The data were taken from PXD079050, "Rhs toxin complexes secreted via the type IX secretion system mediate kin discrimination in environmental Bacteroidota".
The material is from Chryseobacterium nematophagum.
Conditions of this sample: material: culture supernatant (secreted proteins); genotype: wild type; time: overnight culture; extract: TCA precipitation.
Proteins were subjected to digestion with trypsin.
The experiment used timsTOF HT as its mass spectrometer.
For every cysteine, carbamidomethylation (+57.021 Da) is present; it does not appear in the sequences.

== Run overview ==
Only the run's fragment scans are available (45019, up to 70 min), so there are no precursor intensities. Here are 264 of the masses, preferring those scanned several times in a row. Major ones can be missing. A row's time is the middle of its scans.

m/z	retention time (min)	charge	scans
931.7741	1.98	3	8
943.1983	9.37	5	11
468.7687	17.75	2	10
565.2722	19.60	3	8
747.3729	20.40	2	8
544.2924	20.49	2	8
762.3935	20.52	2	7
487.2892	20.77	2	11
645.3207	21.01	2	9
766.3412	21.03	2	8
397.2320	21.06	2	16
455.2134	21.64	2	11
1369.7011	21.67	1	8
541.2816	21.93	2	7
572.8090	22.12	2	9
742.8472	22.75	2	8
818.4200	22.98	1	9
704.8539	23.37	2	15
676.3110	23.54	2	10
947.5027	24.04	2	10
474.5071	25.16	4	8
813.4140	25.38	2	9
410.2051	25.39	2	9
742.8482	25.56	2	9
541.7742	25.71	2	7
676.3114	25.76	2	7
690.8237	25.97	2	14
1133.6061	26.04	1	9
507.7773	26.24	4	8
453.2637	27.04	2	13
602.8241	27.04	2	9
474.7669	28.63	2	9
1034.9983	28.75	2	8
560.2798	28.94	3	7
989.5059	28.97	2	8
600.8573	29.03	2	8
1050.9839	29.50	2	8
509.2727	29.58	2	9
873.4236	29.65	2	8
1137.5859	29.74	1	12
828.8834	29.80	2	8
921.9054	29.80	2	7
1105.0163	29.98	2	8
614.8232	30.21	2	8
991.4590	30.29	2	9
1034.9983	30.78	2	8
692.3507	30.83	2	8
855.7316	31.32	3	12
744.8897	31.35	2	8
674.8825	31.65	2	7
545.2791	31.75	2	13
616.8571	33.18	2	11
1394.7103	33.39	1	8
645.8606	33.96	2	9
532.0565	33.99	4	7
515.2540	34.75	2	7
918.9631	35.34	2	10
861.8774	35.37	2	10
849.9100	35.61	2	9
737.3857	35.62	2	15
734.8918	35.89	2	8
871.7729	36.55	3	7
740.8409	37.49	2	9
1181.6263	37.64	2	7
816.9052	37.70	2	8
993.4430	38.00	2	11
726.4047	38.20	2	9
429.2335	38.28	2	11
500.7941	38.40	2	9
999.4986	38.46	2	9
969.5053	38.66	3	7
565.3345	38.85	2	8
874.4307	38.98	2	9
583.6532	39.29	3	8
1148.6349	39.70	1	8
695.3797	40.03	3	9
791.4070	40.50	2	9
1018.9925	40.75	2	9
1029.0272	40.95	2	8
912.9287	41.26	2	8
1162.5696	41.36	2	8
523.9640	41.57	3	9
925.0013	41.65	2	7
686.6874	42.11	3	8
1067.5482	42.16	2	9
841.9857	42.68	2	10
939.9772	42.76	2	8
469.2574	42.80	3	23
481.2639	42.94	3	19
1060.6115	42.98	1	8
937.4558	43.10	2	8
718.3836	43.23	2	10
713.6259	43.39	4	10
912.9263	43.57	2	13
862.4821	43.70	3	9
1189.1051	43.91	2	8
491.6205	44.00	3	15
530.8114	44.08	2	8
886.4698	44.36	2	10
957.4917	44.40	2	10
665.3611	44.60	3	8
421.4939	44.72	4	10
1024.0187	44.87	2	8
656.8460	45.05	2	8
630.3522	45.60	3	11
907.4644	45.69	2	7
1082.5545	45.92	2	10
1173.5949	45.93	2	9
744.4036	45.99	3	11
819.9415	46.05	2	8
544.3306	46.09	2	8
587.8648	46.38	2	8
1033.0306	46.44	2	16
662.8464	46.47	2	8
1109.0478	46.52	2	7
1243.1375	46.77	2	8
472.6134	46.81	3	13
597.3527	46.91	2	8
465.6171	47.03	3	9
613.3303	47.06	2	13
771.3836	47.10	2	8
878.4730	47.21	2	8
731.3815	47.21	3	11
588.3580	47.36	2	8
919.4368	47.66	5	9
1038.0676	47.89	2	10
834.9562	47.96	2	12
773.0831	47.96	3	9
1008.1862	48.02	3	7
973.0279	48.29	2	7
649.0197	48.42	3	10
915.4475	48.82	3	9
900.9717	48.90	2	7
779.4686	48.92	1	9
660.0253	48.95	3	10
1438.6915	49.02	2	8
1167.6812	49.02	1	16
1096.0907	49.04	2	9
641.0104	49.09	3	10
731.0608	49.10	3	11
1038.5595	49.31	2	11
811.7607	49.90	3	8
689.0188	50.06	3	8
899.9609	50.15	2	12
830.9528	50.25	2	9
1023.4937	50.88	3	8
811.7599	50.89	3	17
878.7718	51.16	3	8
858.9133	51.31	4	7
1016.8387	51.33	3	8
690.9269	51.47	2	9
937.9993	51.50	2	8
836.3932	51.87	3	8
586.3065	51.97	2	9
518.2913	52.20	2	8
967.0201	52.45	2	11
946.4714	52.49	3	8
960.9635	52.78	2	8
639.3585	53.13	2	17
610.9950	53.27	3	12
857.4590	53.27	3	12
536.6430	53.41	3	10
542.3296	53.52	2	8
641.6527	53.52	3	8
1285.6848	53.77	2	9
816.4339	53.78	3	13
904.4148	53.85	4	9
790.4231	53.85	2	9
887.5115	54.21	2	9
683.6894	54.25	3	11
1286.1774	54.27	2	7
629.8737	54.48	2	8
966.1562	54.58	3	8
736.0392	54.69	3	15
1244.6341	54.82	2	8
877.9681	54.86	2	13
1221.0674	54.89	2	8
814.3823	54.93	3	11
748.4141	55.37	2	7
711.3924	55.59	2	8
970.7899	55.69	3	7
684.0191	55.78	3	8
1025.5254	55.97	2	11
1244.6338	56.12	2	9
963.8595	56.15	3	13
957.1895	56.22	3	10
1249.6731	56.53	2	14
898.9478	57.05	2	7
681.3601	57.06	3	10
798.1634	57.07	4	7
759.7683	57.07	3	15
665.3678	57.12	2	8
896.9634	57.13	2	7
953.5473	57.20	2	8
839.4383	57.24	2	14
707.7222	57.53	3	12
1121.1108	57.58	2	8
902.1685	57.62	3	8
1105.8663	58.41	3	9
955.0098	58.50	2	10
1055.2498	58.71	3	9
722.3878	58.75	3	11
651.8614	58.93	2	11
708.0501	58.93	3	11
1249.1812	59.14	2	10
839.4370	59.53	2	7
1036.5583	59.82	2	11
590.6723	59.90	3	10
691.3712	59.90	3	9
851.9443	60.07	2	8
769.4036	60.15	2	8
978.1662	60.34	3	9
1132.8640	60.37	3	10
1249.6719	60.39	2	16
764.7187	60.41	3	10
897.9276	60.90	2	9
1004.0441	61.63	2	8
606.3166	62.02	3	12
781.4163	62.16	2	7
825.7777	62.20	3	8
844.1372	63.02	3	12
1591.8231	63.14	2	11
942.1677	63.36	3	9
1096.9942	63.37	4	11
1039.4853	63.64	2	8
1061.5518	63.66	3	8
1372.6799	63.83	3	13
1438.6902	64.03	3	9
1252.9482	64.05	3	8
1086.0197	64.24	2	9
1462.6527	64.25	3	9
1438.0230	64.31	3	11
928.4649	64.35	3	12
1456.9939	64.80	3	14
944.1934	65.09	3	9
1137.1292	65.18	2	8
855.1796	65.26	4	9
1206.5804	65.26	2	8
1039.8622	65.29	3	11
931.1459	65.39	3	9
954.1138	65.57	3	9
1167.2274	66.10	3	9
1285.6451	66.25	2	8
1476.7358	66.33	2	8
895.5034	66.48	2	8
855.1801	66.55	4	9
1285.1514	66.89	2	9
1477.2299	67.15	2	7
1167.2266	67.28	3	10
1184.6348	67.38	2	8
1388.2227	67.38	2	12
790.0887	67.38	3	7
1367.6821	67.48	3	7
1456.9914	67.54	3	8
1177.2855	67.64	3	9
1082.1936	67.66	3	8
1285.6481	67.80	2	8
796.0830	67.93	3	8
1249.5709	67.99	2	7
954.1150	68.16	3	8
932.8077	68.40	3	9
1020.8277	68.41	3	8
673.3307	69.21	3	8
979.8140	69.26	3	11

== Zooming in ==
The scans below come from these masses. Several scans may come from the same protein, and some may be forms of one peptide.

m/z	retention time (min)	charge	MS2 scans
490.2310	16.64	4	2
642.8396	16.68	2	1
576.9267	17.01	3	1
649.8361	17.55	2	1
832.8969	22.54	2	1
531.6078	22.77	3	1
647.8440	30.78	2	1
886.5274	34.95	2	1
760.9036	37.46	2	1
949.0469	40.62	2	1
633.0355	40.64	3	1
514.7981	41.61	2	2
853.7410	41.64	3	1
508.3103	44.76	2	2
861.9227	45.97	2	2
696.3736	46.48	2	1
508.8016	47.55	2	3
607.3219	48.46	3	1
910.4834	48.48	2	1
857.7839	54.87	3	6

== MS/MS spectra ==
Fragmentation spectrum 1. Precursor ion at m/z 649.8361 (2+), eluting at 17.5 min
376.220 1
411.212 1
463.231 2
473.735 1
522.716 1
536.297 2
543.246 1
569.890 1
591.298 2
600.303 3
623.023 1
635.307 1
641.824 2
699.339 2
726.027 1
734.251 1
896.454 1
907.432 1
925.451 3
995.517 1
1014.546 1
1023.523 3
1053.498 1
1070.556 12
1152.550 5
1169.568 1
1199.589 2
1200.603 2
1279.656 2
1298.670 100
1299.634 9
Best candidate: VEGQERPQVEK, probability 99%
From: Polyribonucleotide nucleotidyltransferase (pnp, A0A3M7LB78)
What each peak is: 1070.556 -> y(9) | 1199.589 -> y(10) | 600.303 -> y(10) 2+ | 543.246 -> b(5) | 699.339 -> b(6) | 1023.523 -> b(9) | 1152.550 -> b(10) | 995.517 -> y(8)-H2O | 591.298 -> y(10)-H2O 2+ | 907.432 -> b(8)-NH3 | 1298.670 -> parent | 1200.603 -> y(10) M+1

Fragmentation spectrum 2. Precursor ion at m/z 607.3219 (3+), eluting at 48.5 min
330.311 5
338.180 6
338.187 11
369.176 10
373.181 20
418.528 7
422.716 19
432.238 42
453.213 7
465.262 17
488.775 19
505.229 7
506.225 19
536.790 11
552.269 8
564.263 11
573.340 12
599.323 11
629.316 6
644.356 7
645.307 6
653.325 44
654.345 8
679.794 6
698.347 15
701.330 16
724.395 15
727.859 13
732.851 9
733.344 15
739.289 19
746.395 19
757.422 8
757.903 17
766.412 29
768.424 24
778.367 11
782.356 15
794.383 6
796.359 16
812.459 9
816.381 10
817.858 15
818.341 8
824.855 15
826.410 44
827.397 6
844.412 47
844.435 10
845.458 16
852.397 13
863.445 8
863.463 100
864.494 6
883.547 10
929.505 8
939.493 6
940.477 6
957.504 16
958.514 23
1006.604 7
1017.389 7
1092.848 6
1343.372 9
Best candidate: EAKPGVDFLPLTVDYR, probability 99%
From: Polyribonucleotide nucleotidyltransferase (pnp, A0A3M7LB78)
What each peak is: 338.180 -> y(2) | 453.213 -> y(3) | 552.269 -> y(4) | 653.325 -> y(5) | 766.412 -> y(6) | 863.463 -> y(7) | 432.238 -> y(7) 2+ | 488.775 -> y(8) 2+ | 746.395 -> y(13) 2+ | 844.412 -> b(8) | 422.716 -> b(8) 2+ | 957.504 -> b(9) | 845.458 -> y(7)-H2O | 826.410 -> b(8)-H2O | 827.397 -> b(8)-NH3 | 939.493 -> b(9)-H2O | 940.477 -> b(9)-NH3 | 929.505 -> a(9) | 369.176 -> int(PGVD)

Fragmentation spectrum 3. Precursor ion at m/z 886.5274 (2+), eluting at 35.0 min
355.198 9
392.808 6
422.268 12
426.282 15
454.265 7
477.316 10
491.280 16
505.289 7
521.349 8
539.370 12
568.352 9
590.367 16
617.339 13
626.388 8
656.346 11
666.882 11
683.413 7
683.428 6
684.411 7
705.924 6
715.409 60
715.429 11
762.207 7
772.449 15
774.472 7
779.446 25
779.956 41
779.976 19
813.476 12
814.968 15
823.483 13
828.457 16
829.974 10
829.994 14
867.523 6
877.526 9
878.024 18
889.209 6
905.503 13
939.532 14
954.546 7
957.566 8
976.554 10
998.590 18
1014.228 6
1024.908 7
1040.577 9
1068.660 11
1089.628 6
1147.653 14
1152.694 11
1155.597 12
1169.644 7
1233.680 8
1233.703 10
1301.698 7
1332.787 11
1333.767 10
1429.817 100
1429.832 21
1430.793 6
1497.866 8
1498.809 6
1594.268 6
Best candidate: ITKPVSGIAMGLITDKK, probability 99%
From: Polyribonucleotide nucleotidyltransferase (pnp, A0A3M7LB78)
What each peak is: 491.280 -> y(4) | 774.472 -> y(7) | 905.503 -> y(8) | 976.554 -> y(9) | 1089.628 -> y(10) | 1233.680 -> y(12) | 617.339 -> y(12) 2+ | 666.882 -> y(13) 2+ | 1429.817 -> y(14) | 715.409 -> y(14) 2+ | 779.446 -> y(15) 2+ | 829.974 -> y(16) 2+ | 626.388 -> b(6) | 683.413 -> b(7) | 867.523 -> b(9) | 998.590 -> b(10) | 813.476 -> b(16) 2+ | 422.268 -> b(4)-H2O | 521.349 -> b(5)-H2O | 877.526 -> parent-H2O 2+ | 878.024 -> parent-NH3 2+ | 454.265 -> int(PVSGI)

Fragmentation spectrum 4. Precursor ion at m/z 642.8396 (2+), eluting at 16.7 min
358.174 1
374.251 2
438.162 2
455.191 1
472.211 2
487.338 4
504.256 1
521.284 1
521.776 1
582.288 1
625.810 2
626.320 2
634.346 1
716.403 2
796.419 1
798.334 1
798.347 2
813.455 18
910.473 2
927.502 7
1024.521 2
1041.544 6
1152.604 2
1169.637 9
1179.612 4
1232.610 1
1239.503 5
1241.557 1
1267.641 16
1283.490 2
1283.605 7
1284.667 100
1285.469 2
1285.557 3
Best candidate: DKNNPNDIAKR, probability 99%
From: Cell surface protein SprA (sprA, A0A3M7TB84)
What each peak is: 374.251 -> y(3) | 487.338 -> y(4) | 716.403 -> y(6) | 813.455 -> y(7) | 927.502 -> y(8) | 1041.544 -> y(9) | 521.284 -> y(9) 2+ | 1169.637 -> y(10) | 358.174 -> b(3) | 472.211 -> b(4) | 798.334 -> b(7) | 796.419 -> y(7)-NH3 | 910.473 -> y(8)-NH3 | 1024.521 -> y(9)-NH3 | 1152.604 -> y(10)-NH3 | 455.191 -> b(4)-NH3 | 1284.667 -> parent

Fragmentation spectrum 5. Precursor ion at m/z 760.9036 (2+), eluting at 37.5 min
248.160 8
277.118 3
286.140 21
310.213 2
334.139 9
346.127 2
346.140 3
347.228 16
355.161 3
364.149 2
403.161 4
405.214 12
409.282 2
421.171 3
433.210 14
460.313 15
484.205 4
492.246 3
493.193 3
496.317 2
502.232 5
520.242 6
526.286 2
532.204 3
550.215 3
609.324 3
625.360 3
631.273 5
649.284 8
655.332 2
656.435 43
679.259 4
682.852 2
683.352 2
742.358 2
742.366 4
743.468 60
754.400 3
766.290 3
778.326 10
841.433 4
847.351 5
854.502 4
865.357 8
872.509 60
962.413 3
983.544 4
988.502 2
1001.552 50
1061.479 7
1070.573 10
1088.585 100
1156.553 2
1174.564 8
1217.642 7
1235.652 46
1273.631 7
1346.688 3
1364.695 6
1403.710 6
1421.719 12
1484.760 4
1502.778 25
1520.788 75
Best candidate: VGEFSEESPVLVTK, probability 99%
From: Cell surface protein SprA (sprA, A0A3M7TB84)
What each peak is: 248.160 -> y(2) | 347.228 -> y(3) | 460.313 -> y(4) | 656.435 -> y(6) | 743.468 -> y(7) | 872.509 -> y(8) | 1001.552 -> y(9) | 1088.585 -> y(10) | 1235.652 -> y(11) | 1364.695 -> y(12) | 682.852 -> y(12) 2+ | 1421.719 -> y(13) | 286.140 -> b(3) | 433.210 -> b(4) | 520.242 -> b(5) | 649.284 -> b(6) | 778.326 -> b(7) | 865.357 -> b(8) | 962.413 -> b(9) | 1061.479 -> b(10) | 1174.564 -> b(11) | 1273.631 -> b(12) | 854.502 -> y(8)-H2O | 983.544 -> y(9)-H2O | 1070.573 -> y(10)-H2O | 1217.642 -> y(11)-H2O | 609.324 -> y(11)-H2O 2+ | 1346.688 -> y(12)-H2O | 1403.710 -> y(13)-H2O | 502.232 -> b(5)-H2O | 631.273 -> b(6)-H2O | 847.351 -> b(8)-H2O | 1156.553 -> b(11)-H2O | 405.214 -> a(4) | 492.246 -> a(5) | 1520.788 -> parent | 277.118 -> int(EF) | 310.213 -> int(PVL) | 334.139 -> int(GEF) | 346.127 -> int(SEE) | 346.140 -> int(EFS-H2O) | 364.149 -> int(EFS) | 409.282 -> int(PVLV) | 421.171 -> int(GEFS) | 493.193 -> int(EFSE) | 683.352 -> y(12) 2+ M+1

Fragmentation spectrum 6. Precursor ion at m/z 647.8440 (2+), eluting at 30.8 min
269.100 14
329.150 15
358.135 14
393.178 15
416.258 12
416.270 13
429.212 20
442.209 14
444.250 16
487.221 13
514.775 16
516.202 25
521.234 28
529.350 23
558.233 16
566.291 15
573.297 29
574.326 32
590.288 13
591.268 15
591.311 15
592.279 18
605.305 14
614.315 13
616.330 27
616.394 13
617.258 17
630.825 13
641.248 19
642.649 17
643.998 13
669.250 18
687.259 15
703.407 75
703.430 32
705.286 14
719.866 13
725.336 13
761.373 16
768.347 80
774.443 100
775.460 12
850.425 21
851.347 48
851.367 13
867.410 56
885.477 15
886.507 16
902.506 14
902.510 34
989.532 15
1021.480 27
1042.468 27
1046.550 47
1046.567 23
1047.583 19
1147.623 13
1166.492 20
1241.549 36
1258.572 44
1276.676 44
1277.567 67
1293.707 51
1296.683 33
Best candidate: FTGSQASSLIQR, probability 99%
From: Cell surface protein SprA (sprA, A0A3M7TB84)
What each peak is: 416.258 -> y(3) | 529.350 -> y(4) | 703.407 -> y(6) | 774.443 -> y(7) | 902.506 -> y(8) | 989.532 -> y(9) | 1046.567 -> y(10) | 1147.623 -> y(11) | 393.178 -> b(4) | 521.234 -> b(5) | 592.279 -> b(6) | 885.477 -> y(8)-NH3 | 514.775 -> y(10)-H2O 2+

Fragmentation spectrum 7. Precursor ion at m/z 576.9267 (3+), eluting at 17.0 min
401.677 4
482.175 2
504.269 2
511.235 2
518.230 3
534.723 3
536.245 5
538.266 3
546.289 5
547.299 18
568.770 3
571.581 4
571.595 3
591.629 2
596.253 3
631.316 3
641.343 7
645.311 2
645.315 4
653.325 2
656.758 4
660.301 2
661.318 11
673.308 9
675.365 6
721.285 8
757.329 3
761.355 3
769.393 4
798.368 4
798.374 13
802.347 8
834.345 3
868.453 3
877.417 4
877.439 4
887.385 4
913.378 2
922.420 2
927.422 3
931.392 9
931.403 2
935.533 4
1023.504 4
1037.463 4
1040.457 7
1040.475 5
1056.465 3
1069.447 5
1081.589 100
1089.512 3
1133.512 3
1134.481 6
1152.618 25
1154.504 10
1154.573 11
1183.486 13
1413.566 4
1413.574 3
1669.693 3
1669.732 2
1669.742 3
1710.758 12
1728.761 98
Best candidate: REYSHEEHDEEIR, probability 99%
From: Polyribonucleotide nucleotidyltransferase (pnp, A0A3M7LB78)
What each peak is: 546.289 -> y(4) | 661.318 -> y(5) | 798.374 -> y(6) | 927.422 -> y(7) | 1056.465 -> y(8) | 536.245 -> b(4) | 673.308 -> b(5) | 802.347 -> b(6) | 401.677 -> b(6) 2+ | 931.392 -> b(7) | 534.723 -> b(8) 2+ | 1183.486 -> b(9) | 656.758 -> b(10) 2+ | 721.285 -> b(11) 2+ | 518.230 -> b(4)-H2O | 913.378 -> b(7)-H2O | 645.311 -> a(5) | 1728.761 -> parent

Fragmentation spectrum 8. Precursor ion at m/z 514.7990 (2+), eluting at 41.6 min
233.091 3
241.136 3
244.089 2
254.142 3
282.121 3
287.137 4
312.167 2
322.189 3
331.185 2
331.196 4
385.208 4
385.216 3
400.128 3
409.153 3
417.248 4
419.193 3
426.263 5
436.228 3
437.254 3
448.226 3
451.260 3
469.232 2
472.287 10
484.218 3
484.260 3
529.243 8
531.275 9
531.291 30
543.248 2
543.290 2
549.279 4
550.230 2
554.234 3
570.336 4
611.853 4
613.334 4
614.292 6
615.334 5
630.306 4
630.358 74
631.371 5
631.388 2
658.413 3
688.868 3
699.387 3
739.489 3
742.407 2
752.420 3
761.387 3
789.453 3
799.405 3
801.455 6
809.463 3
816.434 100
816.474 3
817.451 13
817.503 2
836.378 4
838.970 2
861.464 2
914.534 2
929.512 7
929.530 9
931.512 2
Best candidate: VLWVNEIR, probability 99%
From: Cell surface protein SprA (sprA, A0A3M7TB84)
What each peak is: 417.248 -> y(3) | 531.291 -> y(4) | 630.358 -> y(5) | 816.434 -> y(6) | 929.512 -> y(7) | 613.334 -> y(5)-NH3 | 799.405 -> y(6)-NH3 | 529.243 -> int(WVNE)

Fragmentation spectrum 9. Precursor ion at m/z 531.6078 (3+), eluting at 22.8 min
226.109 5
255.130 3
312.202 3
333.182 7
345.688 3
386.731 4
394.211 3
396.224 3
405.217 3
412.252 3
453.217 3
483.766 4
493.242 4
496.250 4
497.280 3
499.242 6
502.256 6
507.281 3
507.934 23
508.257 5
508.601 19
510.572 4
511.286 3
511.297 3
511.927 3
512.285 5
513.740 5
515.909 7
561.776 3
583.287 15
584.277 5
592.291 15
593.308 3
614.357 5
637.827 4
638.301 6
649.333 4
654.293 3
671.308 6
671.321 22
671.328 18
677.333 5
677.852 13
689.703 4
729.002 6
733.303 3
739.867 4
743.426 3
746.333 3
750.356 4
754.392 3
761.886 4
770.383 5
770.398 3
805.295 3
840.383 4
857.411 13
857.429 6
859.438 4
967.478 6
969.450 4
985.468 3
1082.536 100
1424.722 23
Best candidate: APAGITPQSVSNHASR, probability 99%
From: Cell surface protein SprA (sprA, A0A3M7TB84)
What each peak is: 333.182 -> y(3) | 671.321 -> y(6) | 770.383 -> y(7) | 857.429 -> y(8) | 985.468 -> y(9) | 493.242 -> y(9) 2+ | 1082.536 -> y(10) | 592.291 -> y(11) 2+ | 1424.722 -> y(14) | 511.286 -> b(6) | 453.217 -> y(4)-NH3 | 654.293 -> y(6)-NH3 | 840.383 -> y(8)-NH3 | 967.478 -> y(9)-H2O | 583.287 -> y(11)-H2O 2+

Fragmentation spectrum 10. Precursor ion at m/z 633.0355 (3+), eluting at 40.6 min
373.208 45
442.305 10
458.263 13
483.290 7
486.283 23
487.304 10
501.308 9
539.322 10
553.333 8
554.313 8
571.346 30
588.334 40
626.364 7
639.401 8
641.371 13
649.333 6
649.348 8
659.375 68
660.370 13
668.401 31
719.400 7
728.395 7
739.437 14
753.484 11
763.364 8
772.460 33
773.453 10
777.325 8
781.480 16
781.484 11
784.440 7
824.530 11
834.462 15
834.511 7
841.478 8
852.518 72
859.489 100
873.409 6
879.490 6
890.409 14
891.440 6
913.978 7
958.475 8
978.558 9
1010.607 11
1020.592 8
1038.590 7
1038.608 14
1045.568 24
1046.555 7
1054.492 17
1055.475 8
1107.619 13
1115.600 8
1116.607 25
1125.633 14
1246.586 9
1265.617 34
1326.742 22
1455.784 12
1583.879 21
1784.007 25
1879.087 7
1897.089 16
Best candidate: ISLKEPIAWSLASKPEK, probability 99%
From: Cell surface protein SprA (sprA, A0A3M7TB84)
What each peak is: 373.208 -> y(3) | 501.308 -> y(4) | 588.334 -> y(5) | 659.375 -> y(6) | 772.460 -> y(7) | 859.489 -> y(8) | 1045.568 -> y(9) | 1116.607 -> y(10) | 1326.742 -> y(12) | 1455.784 -> y(13) | 728.395 -> y(13) 2+ | 1583.879 -> y(14) | 1784.007 -> y(16) | 442.305 -> b(4) | 571.346 -> b(5) | 668.401 -> b(6) | 781.480 -> b(7) | 852.518 -> b(8) | 1038.590 -> b(9) | 1125.633 -> b(10) | 483.290 -> y(4)-H2O | 641.371 -> y(6)-H2O | 841.478 -> y(8)-H2O | 719.400 -> y(13)-H2O 2+ | 553.333 -> b(5)-H2O | 554.313 -> b(5)-NH3 | 834.511 -> b(8)-H2O | 1020.592 -> b(9)-H2O | 1107.619 -> b(10)-H2O | 753.484 -> a(7) | 1010.607 -> a(9) | 1897.089 -> parent | 458.263 -> int(SLKE)

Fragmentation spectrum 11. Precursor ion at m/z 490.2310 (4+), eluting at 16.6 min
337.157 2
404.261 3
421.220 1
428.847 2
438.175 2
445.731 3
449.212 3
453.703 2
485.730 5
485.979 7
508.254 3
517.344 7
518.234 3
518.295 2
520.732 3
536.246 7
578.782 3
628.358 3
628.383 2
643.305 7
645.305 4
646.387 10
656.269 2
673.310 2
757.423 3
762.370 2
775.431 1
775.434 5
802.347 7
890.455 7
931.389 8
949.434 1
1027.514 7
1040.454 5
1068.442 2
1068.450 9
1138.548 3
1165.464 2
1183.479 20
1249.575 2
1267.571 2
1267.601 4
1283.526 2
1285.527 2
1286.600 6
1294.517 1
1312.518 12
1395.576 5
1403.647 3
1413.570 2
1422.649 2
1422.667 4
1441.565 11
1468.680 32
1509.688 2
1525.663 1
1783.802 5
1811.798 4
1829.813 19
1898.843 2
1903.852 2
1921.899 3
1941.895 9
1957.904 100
Compared with scan 7, this peptide measures about 229.14 Da heavier. Recurring here: scan 7's b(4), b(5), b(6), b(7) and b(9). Moved by the same mass: scan 7's y(4) to 775.431 (y(6) here), y(5) to 890.455 (y(7) here), y(6) to 1027.514 (y(8) here).
Best candidate: REYSHEEHDEEIRTK, probability 99%
From: Polyribonucleotide nucleotidyltransferase (pnp, A0A3M7LB78)
What each peak is: 404.261 -> y(3) | 517.344 -> y(4) | 646.387 -> y(5) | 775.431 -> y(6) | 890.455 -> y(7) | 445.731 -> y(7) 2+ | 1027.514 -> y(8) | 578.782 -> y(9) 2+ | 643.305 -> y(10) 2+ | 1422.667 -> y(11) | 1509.688 -> y(12) | 449.212 -> b(3) | 536.246 -> b(4) | 673.310 -> b(5) | 337.157 -> b(5) 2+ | 802.347 -> b(6) | 931.389 -> b(7) | 1068.450 -> b(8) | 1183.479 -> b(9) | 1312.518 -> b(10) | 438.175 -> b(10) 3+ | 1441.565 -> b(11) | 1811.798 -> b(14) | 628.383 -> y(5)-H2O | 757.423 -> y(6)-H2O | 1138.548 -> y(9)-H2O | 1267.601 -> y(10)-H2O | 1783.802 -> y(14)-H2O | 518.234 -> b(4)-H2O | 1165.464 -> b(9)-H2O | 1294.517 -> b(10)-H2O | 421.220 -> a(3) | 508.254 -> a(4) | 645.305 -> a(5) | 1040.454 -> a(8) | 1413.570 -> a(11) | 485.730 -> parent-H2O 4+ | 485.979 -> parent-NH3 4+ | 1957.904 -> parent

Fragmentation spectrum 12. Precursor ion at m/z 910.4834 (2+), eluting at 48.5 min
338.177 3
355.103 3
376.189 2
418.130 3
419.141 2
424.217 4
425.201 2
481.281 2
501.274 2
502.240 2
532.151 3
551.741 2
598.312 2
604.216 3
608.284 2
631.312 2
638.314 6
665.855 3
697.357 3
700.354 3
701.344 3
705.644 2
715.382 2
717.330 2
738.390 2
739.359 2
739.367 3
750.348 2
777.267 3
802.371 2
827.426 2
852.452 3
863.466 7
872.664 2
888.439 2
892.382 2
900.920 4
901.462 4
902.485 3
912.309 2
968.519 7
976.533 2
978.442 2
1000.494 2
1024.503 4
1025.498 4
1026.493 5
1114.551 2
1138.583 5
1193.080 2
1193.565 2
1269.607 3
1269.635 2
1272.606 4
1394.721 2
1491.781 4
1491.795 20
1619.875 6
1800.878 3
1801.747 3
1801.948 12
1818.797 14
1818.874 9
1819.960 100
Best candidate: EAKPGVDFLPLTVDYR, probability 90%
From: Polyribonucleotide nucleotidyltransferase (pnp, A0A3M7LB78)
What each peak is: 338.177 -> y(2) | 863.466 -> y(7) | 976.533 -> y(8) | 1394.721 -> y(12) | 1491.781 -> y(13) | 1619.875 -> y(14) | 697.357 -> b(7) | 901.462 -> parent-H2O 2+ | 1819.960 -> parent

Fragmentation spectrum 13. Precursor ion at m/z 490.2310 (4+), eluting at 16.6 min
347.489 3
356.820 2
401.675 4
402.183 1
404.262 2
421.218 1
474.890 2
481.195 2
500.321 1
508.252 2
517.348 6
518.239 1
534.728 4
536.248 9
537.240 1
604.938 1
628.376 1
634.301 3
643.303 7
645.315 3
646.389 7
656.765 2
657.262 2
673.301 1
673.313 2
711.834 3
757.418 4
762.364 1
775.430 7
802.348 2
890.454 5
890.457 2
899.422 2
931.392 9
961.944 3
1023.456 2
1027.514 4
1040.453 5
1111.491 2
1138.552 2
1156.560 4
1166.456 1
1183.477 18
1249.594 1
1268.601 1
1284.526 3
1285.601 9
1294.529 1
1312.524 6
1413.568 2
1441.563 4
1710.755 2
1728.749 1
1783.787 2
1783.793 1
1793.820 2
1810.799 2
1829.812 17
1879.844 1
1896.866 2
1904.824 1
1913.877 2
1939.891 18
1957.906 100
The same precursor as scan 11 and at about the same time. The peaks in common include scan 11's b(11), y(3), y(4), y(5), y(6), y(7), y(8) and y(10) 2+.
Best candidate: REYSHEEHDEEIRTK, probability 99%
From: Polyribonucleotide nucleotidyltransferase (pnp, A0A3M7LB78)
What each peak is: 404.262 -> y(3) | 517.348 -> y(4) | 646.389 -> y(5) | 775.430 -> y(6) | 890.457 -> y(7) | 1027.514 -> y(8) | 1156.560 -> y(9) | 1285.601 -> y(10) | 643.303 -> y(10) 2+ | 711.834 -> y(11) 2+ | 474.890 -> y(11) 3+ | 536.248 -> b(4) | 673.301 -> b(5) | 802.348 -> b(6) | 401.675 -> b(6) 2+ | 931.392 -> b(7) | 534.728 -> b(8) 2+ | 356.820 -> b(8) 3+ | 1183.477 -> b(9) | 1312.524 -> b(10) | 656.765 -> b(10) 2+ | 1441.563 -> b(11) | 481.195 -> b(11) 3+ | 1710.755 -> b(13) | 500.321 -> y(4)-NH3 | 628.376 -> y(5)-H2O | 757.418 -> y(6)-H2O | 1138.552 -> y(9)-H2O | 634.301 -> y(10)-H2O 2+ | 1783.787 -> y(14)-H2O | 518.239 -> b(4)-H2O | 1166.456 -> b(9)-NH3 | 421.218 -> a(3) | 508.252 -> a(4) | 645.315 -> a(5) | 1284.526 -> a(10) | 1413.568 -> a(11) | 1957.906 -> parent | 657.262 -> b(10) 2+ M+1

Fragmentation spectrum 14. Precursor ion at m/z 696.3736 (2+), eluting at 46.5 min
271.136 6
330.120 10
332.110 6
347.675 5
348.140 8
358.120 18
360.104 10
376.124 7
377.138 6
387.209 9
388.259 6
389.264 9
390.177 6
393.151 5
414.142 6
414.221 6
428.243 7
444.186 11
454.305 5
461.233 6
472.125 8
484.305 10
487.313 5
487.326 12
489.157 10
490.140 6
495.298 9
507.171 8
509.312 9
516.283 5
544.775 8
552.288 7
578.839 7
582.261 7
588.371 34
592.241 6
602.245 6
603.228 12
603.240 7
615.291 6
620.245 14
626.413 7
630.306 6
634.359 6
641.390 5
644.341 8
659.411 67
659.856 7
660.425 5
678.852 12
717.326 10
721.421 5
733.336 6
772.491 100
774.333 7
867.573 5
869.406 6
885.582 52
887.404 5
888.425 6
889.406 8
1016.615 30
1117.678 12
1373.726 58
Best candidate: CGGTMLLATVVAAK, probability 99%
From: Polyribonucleotide nucleotidyltransferase (pnp, A0A3M7LB78)
What each peak is: 388.259 -> y(4) | 487.326 -> y(5) | 588.371 -> y(6) | 659.411 -> y(7) | 772.491 -> y(8) | 885.582 -> y(9) | 1016.615 -> y(10) | 1117.678 -> y(11) | 376.124 -> b(4) | 507.171 -> b(5) | 620.245 -> b(6) | 733.336 -> b(7) | 641.390 -> y(7)-H2O | 867.573 -> y(9)-H2O | 578.839 -> y(12)-H2O 2+ | 358.120 -> b(4)-H2O | 489.157 -> b(5)-H2O | 602.245 -> b(6)-H2O | 887.404 -> b(9)-H2O

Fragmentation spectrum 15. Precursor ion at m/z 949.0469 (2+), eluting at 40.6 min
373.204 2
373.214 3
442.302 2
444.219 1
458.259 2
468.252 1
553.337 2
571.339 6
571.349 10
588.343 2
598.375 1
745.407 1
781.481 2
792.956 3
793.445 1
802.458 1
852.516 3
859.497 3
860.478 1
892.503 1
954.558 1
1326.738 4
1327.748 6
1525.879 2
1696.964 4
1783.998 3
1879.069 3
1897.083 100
The same neutral mass as scan 10, in a different charge state and at about the same time. The peaks in common include that scan's b(5), b(7), b(8), y(3), y(5), y(8), y(12) and y(16).
Best candidate: ISLKEPIAWSLASKPEK, probability 99%
From: Cell surface protein SprA (sprA, A0A3M7TB84)
What each peak is: 373.204 -> y(3) | 588.343 -> y(5) | 859.497 -> y(8) | 1326.738 -> y(12) | 1696.964 -> y(15) | 1783.998 -> y(16) | 892.503 -> y(16) 2+ | 442.302 -> b(4) | 571.349 -> b(5) | 781.481 -> b(7) | 852.516 -> b(8) | 553.337 -> b(5)-H2O | 802.458 -> b(15)-H2O 2+ | 1897.083 -> parent | 458.259 -> int(SLKE) | 1327.748 -> y(12) M+1

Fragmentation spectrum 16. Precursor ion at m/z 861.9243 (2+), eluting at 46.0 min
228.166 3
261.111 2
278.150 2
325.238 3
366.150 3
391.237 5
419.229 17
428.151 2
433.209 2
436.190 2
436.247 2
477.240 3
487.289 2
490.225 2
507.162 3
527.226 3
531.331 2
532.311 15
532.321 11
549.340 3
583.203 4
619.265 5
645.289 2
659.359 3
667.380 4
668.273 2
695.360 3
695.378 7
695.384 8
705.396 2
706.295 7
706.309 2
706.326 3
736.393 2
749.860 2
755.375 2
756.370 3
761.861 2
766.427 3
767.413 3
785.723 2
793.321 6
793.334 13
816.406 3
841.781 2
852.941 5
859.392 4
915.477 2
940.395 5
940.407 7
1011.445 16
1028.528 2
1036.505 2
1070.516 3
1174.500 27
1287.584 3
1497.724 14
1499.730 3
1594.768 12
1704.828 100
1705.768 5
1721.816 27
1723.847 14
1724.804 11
Best candidate: QPPILYAFSSEGEER, probability 99%
From: Cell surface protein SprA (sprA, A0A3M7TB84)
What each peak is: 433.209 -> y(3) | 490.225 -> y(4) | 619.265 -> y(5) | 706.295 -> y(6) | 793.334 -> y(7) | 940.395 -> y(8) | 1011.445 -> y(9) | 1174.500 -> y(10) | 1287.584 -> y(11) | 1497.724 -> y(13) | 1594.768 -> y(14) | 436.247 -> b(4) | 549.340 -> b(5) | 419.229 -> b(4)-NH3 | 531.331 -> b(5)-H2O | 532.311 -> b(5)-NH3 | 695.378 -> b(6)-NH3 | 766.427 -> b(7)-NH3 | 487.289 -> int(PILY) | 705.396 -> int(PILYAF)

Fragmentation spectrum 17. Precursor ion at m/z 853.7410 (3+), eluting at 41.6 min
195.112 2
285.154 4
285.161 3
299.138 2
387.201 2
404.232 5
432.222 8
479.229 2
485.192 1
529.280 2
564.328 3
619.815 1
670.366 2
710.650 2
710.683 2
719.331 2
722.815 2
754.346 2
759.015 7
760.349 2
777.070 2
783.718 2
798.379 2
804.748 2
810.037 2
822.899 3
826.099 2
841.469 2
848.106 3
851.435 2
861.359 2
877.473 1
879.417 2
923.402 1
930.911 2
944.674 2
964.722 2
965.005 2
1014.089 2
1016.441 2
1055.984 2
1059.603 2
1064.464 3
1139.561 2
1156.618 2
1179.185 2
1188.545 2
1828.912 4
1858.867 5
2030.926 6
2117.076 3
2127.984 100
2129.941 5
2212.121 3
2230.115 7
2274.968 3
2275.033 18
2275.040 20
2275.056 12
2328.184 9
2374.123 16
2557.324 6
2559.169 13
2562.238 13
Best candidate: GQVFPGDTNPYDNGEQYIFNRK, probability 90%
From: Cell surface protein SprA (sprA, A0A3M7TB84)
What each peak is: 564.328 -> y(4) | 879.417 -> y(14) 2+ | 1858.867 -> y(15) | 2030.926 -> y(17) | 2127.984 -> y(18) | 2275.040 -> y(19) | 2374.123 -> y(20) | 285.154 -> b(3) | 432.222 -> b(4) | 529.280 -> b(5) | 1055.984 -> y(18)-NH3 2+ | 404.232 -> a(4)

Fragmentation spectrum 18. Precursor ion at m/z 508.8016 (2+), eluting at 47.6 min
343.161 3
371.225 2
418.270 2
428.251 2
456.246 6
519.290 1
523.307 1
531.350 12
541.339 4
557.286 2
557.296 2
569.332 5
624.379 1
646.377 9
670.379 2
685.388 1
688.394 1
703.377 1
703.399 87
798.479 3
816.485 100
Best candidate: EKIN[+0.9840]LAVTK, probability 75% or another sequence or form, probability 25%
From: Polyribonucleotide nucleotidyltransferase (pnp, A0A3M7LB78), if the peptide is right
What each peak is: 418.270 -> y(4) | 531.350 -> y(5) | 646.377 -> y(6) | 371.225 -> b(3) | 670.379 -> b(6)

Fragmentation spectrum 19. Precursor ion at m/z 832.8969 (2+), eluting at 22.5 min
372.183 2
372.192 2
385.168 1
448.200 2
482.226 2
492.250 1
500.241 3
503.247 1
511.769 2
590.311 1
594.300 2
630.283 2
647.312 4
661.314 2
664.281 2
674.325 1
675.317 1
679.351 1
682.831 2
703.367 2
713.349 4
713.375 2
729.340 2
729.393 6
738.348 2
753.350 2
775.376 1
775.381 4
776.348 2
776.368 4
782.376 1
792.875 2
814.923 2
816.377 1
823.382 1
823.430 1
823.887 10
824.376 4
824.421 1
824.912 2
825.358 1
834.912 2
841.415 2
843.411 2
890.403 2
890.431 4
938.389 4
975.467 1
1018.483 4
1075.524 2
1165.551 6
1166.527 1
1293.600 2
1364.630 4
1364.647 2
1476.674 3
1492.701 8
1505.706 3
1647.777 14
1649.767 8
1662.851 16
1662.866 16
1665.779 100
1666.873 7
Best candidate: TAQAQFQN[+0.9840]GQTDQVK, probability 90% or TAQAQFQNGQ[+0.9840]TDQVK, probability 10%
The fragments leave the site open.
From: Cell surface protein SprA (sprA, A0A3M7TB84)
What each peak is under the best match: 590.311 -> y(5) | 775.381 -> y(7) | 890.431 -> y(8) | 1018.483 -> y(9) | 1165.551 -> y(10) | 1293.600 -> y(11) | 1364.647 -> y(12) | 682.831 -> y(12) 2+ | 1492.701 -> y(13) | 782.376 -> y(14) 2+ | 372.192 -> b(4) | 500.241 -> b(5) | 647.312 -> b(6) | 775.376 -> b(7) | 890.403 -> b(8) | 674.325 -> y(12)-NH3 2+ | 738.348 -> y(13)-NH3 2+ | 482.226 -> b(5)-H2O | 630.283 -> b(6)-NH3 | 823.887 -> parent-H2O 2+ | 824.376 -> parent-NH3 2+

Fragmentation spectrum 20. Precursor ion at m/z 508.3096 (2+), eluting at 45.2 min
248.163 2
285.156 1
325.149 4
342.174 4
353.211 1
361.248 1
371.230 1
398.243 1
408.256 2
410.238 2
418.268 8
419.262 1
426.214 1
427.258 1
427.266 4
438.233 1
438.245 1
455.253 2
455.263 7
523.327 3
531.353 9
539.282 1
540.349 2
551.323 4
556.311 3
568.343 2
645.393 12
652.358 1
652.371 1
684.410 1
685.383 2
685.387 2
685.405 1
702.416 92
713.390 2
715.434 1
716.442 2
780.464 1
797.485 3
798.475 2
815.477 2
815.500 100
Best candidate: EKINLAVTK, probability 90%
From: Polyribonucleotide nucleotidyltransferase (pnp, A0A3M7LB78)
What each peak is: 248.163 -> y(2) | 418.268 -> y(4) | 531.353 -> y(5) | 645.393 -> y(6) | 371.230 -> b(3) | 652.371 -> b(6)-NH3

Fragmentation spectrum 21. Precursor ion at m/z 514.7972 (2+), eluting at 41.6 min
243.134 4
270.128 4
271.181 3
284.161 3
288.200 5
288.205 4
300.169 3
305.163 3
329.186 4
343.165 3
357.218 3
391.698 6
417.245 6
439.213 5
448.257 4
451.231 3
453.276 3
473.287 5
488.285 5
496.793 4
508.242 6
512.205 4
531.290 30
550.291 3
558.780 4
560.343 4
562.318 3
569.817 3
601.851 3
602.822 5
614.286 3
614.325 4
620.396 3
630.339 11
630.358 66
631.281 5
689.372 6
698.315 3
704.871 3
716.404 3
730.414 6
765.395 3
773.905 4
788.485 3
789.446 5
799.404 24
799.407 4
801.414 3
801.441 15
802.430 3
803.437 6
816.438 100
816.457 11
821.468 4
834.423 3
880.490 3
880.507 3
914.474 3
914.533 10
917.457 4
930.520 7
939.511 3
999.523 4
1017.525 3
The same precursor as scan 8 and at about the same time. The peaks in common include scan 8's y(3), y(4), y(5) and y(6).
Best candidate: VLWVNEIR, probability 99%
From: Cell surface protein SprA (sprA, A0A3M7TB84)
What each peak is: 288.205 -> y(2) | 417.245 -> y(3) | 531.290 -> y(4) | 630.358 -> y(5) | 816.438 -> y(6) | 271.181 -> y(2)-NH3 | 799.407 -> y(6)-NH3 | 243.134 -> int(EI) | 300.169 -> int(LW) | 343.165 -> int(VNE)

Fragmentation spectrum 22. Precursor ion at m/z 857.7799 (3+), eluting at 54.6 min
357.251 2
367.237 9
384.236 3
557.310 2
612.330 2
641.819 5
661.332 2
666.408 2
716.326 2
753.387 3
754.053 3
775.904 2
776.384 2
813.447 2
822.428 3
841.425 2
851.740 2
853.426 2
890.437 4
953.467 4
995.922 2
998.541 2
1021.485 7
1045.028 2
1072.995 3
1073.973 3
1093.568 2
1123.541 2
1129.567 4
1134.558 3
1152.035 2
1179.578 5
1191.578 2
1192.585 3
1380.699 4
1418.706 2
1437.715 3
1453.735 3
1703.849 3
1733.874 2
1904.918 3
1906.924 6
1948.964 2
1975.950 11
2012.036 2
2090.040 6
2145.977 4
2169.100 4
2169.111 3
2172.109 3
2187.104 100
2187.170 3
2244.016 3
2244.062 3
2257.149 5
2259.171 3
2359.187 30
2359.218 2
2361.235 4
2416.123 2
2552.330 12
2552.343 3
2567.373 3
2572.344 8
Best candidate: no reliable match

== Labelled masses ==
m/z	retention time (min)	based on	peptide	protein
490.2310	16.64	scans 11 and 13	REYSHEEHDEEIRTK	pnp
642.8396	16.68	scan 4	DKNNPNDIAKR	sprA
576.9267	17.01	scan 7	REYSHEEHDEEIR	pnp
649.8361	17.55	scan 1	VEGQERPQVEK	pnp
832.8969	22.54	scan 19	TAQAQFQN[+0.9840]GQTDQVK (site uncertain)	sprA
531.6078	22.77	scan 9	APAGITPQSVSNHASR	sprA
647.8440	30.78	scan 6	FTGSQASSLIQR	sprA
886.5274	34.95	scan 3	ITKPVSGIAMGLITDKK	pnp
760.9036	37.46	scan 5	VGEFSEESPVLVTK	sprA
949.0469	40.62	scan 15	ISLKEPIAWSLASKPEK	sprA
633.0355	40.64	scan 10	ISLKEPIAWSLASKPEK	sprA
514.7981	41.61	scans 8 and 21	VLWVNEIR	sprA
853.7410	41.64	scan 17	GQVFPGDTNPYDNGEQYIFNRK	sprA
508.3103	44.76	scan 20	EKINLAVTK	pnp
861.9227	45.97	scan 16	QPPILYAFSSEGEER	sprA
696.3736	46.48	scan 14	CGGTMLLATVVAAK	pnp
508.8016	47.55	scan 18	EKIN[+0.9840]LAVTK (uncertain)	pnp, if the peptide is right
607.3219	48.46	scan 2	EAKPGVDFLPLTVDYR	pnp
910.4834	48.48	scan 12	EAKPGVDFLPLTVDYR	pnp
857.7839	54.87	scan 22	unlabelled	-

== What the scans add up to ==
- Scans 1, 2, 3, 7, 11, 12, 13, 14 and 20: 7 peptides of Polyribonucleotide nucleotidyltransferase (pnp, A0A3M7LB78). These scans cover residues 38-67, 236-250, 463-479, 614-622 and 714-724 of its 735 residues. Scan 18 may belong here too.
- Scans 4, 5, 6, 8, 9, 10, 15, 16, 17, 19 and 21: 9 peptides of Cell surface protein SprA (sprA, A0A3M7TB84). These scans cover residues 404-425, 472-485, 823-839, 880-895, 1031-1045, 1091-1102, 1166-1180, 1420-1430 and 1475-1482 of its 2360 residues.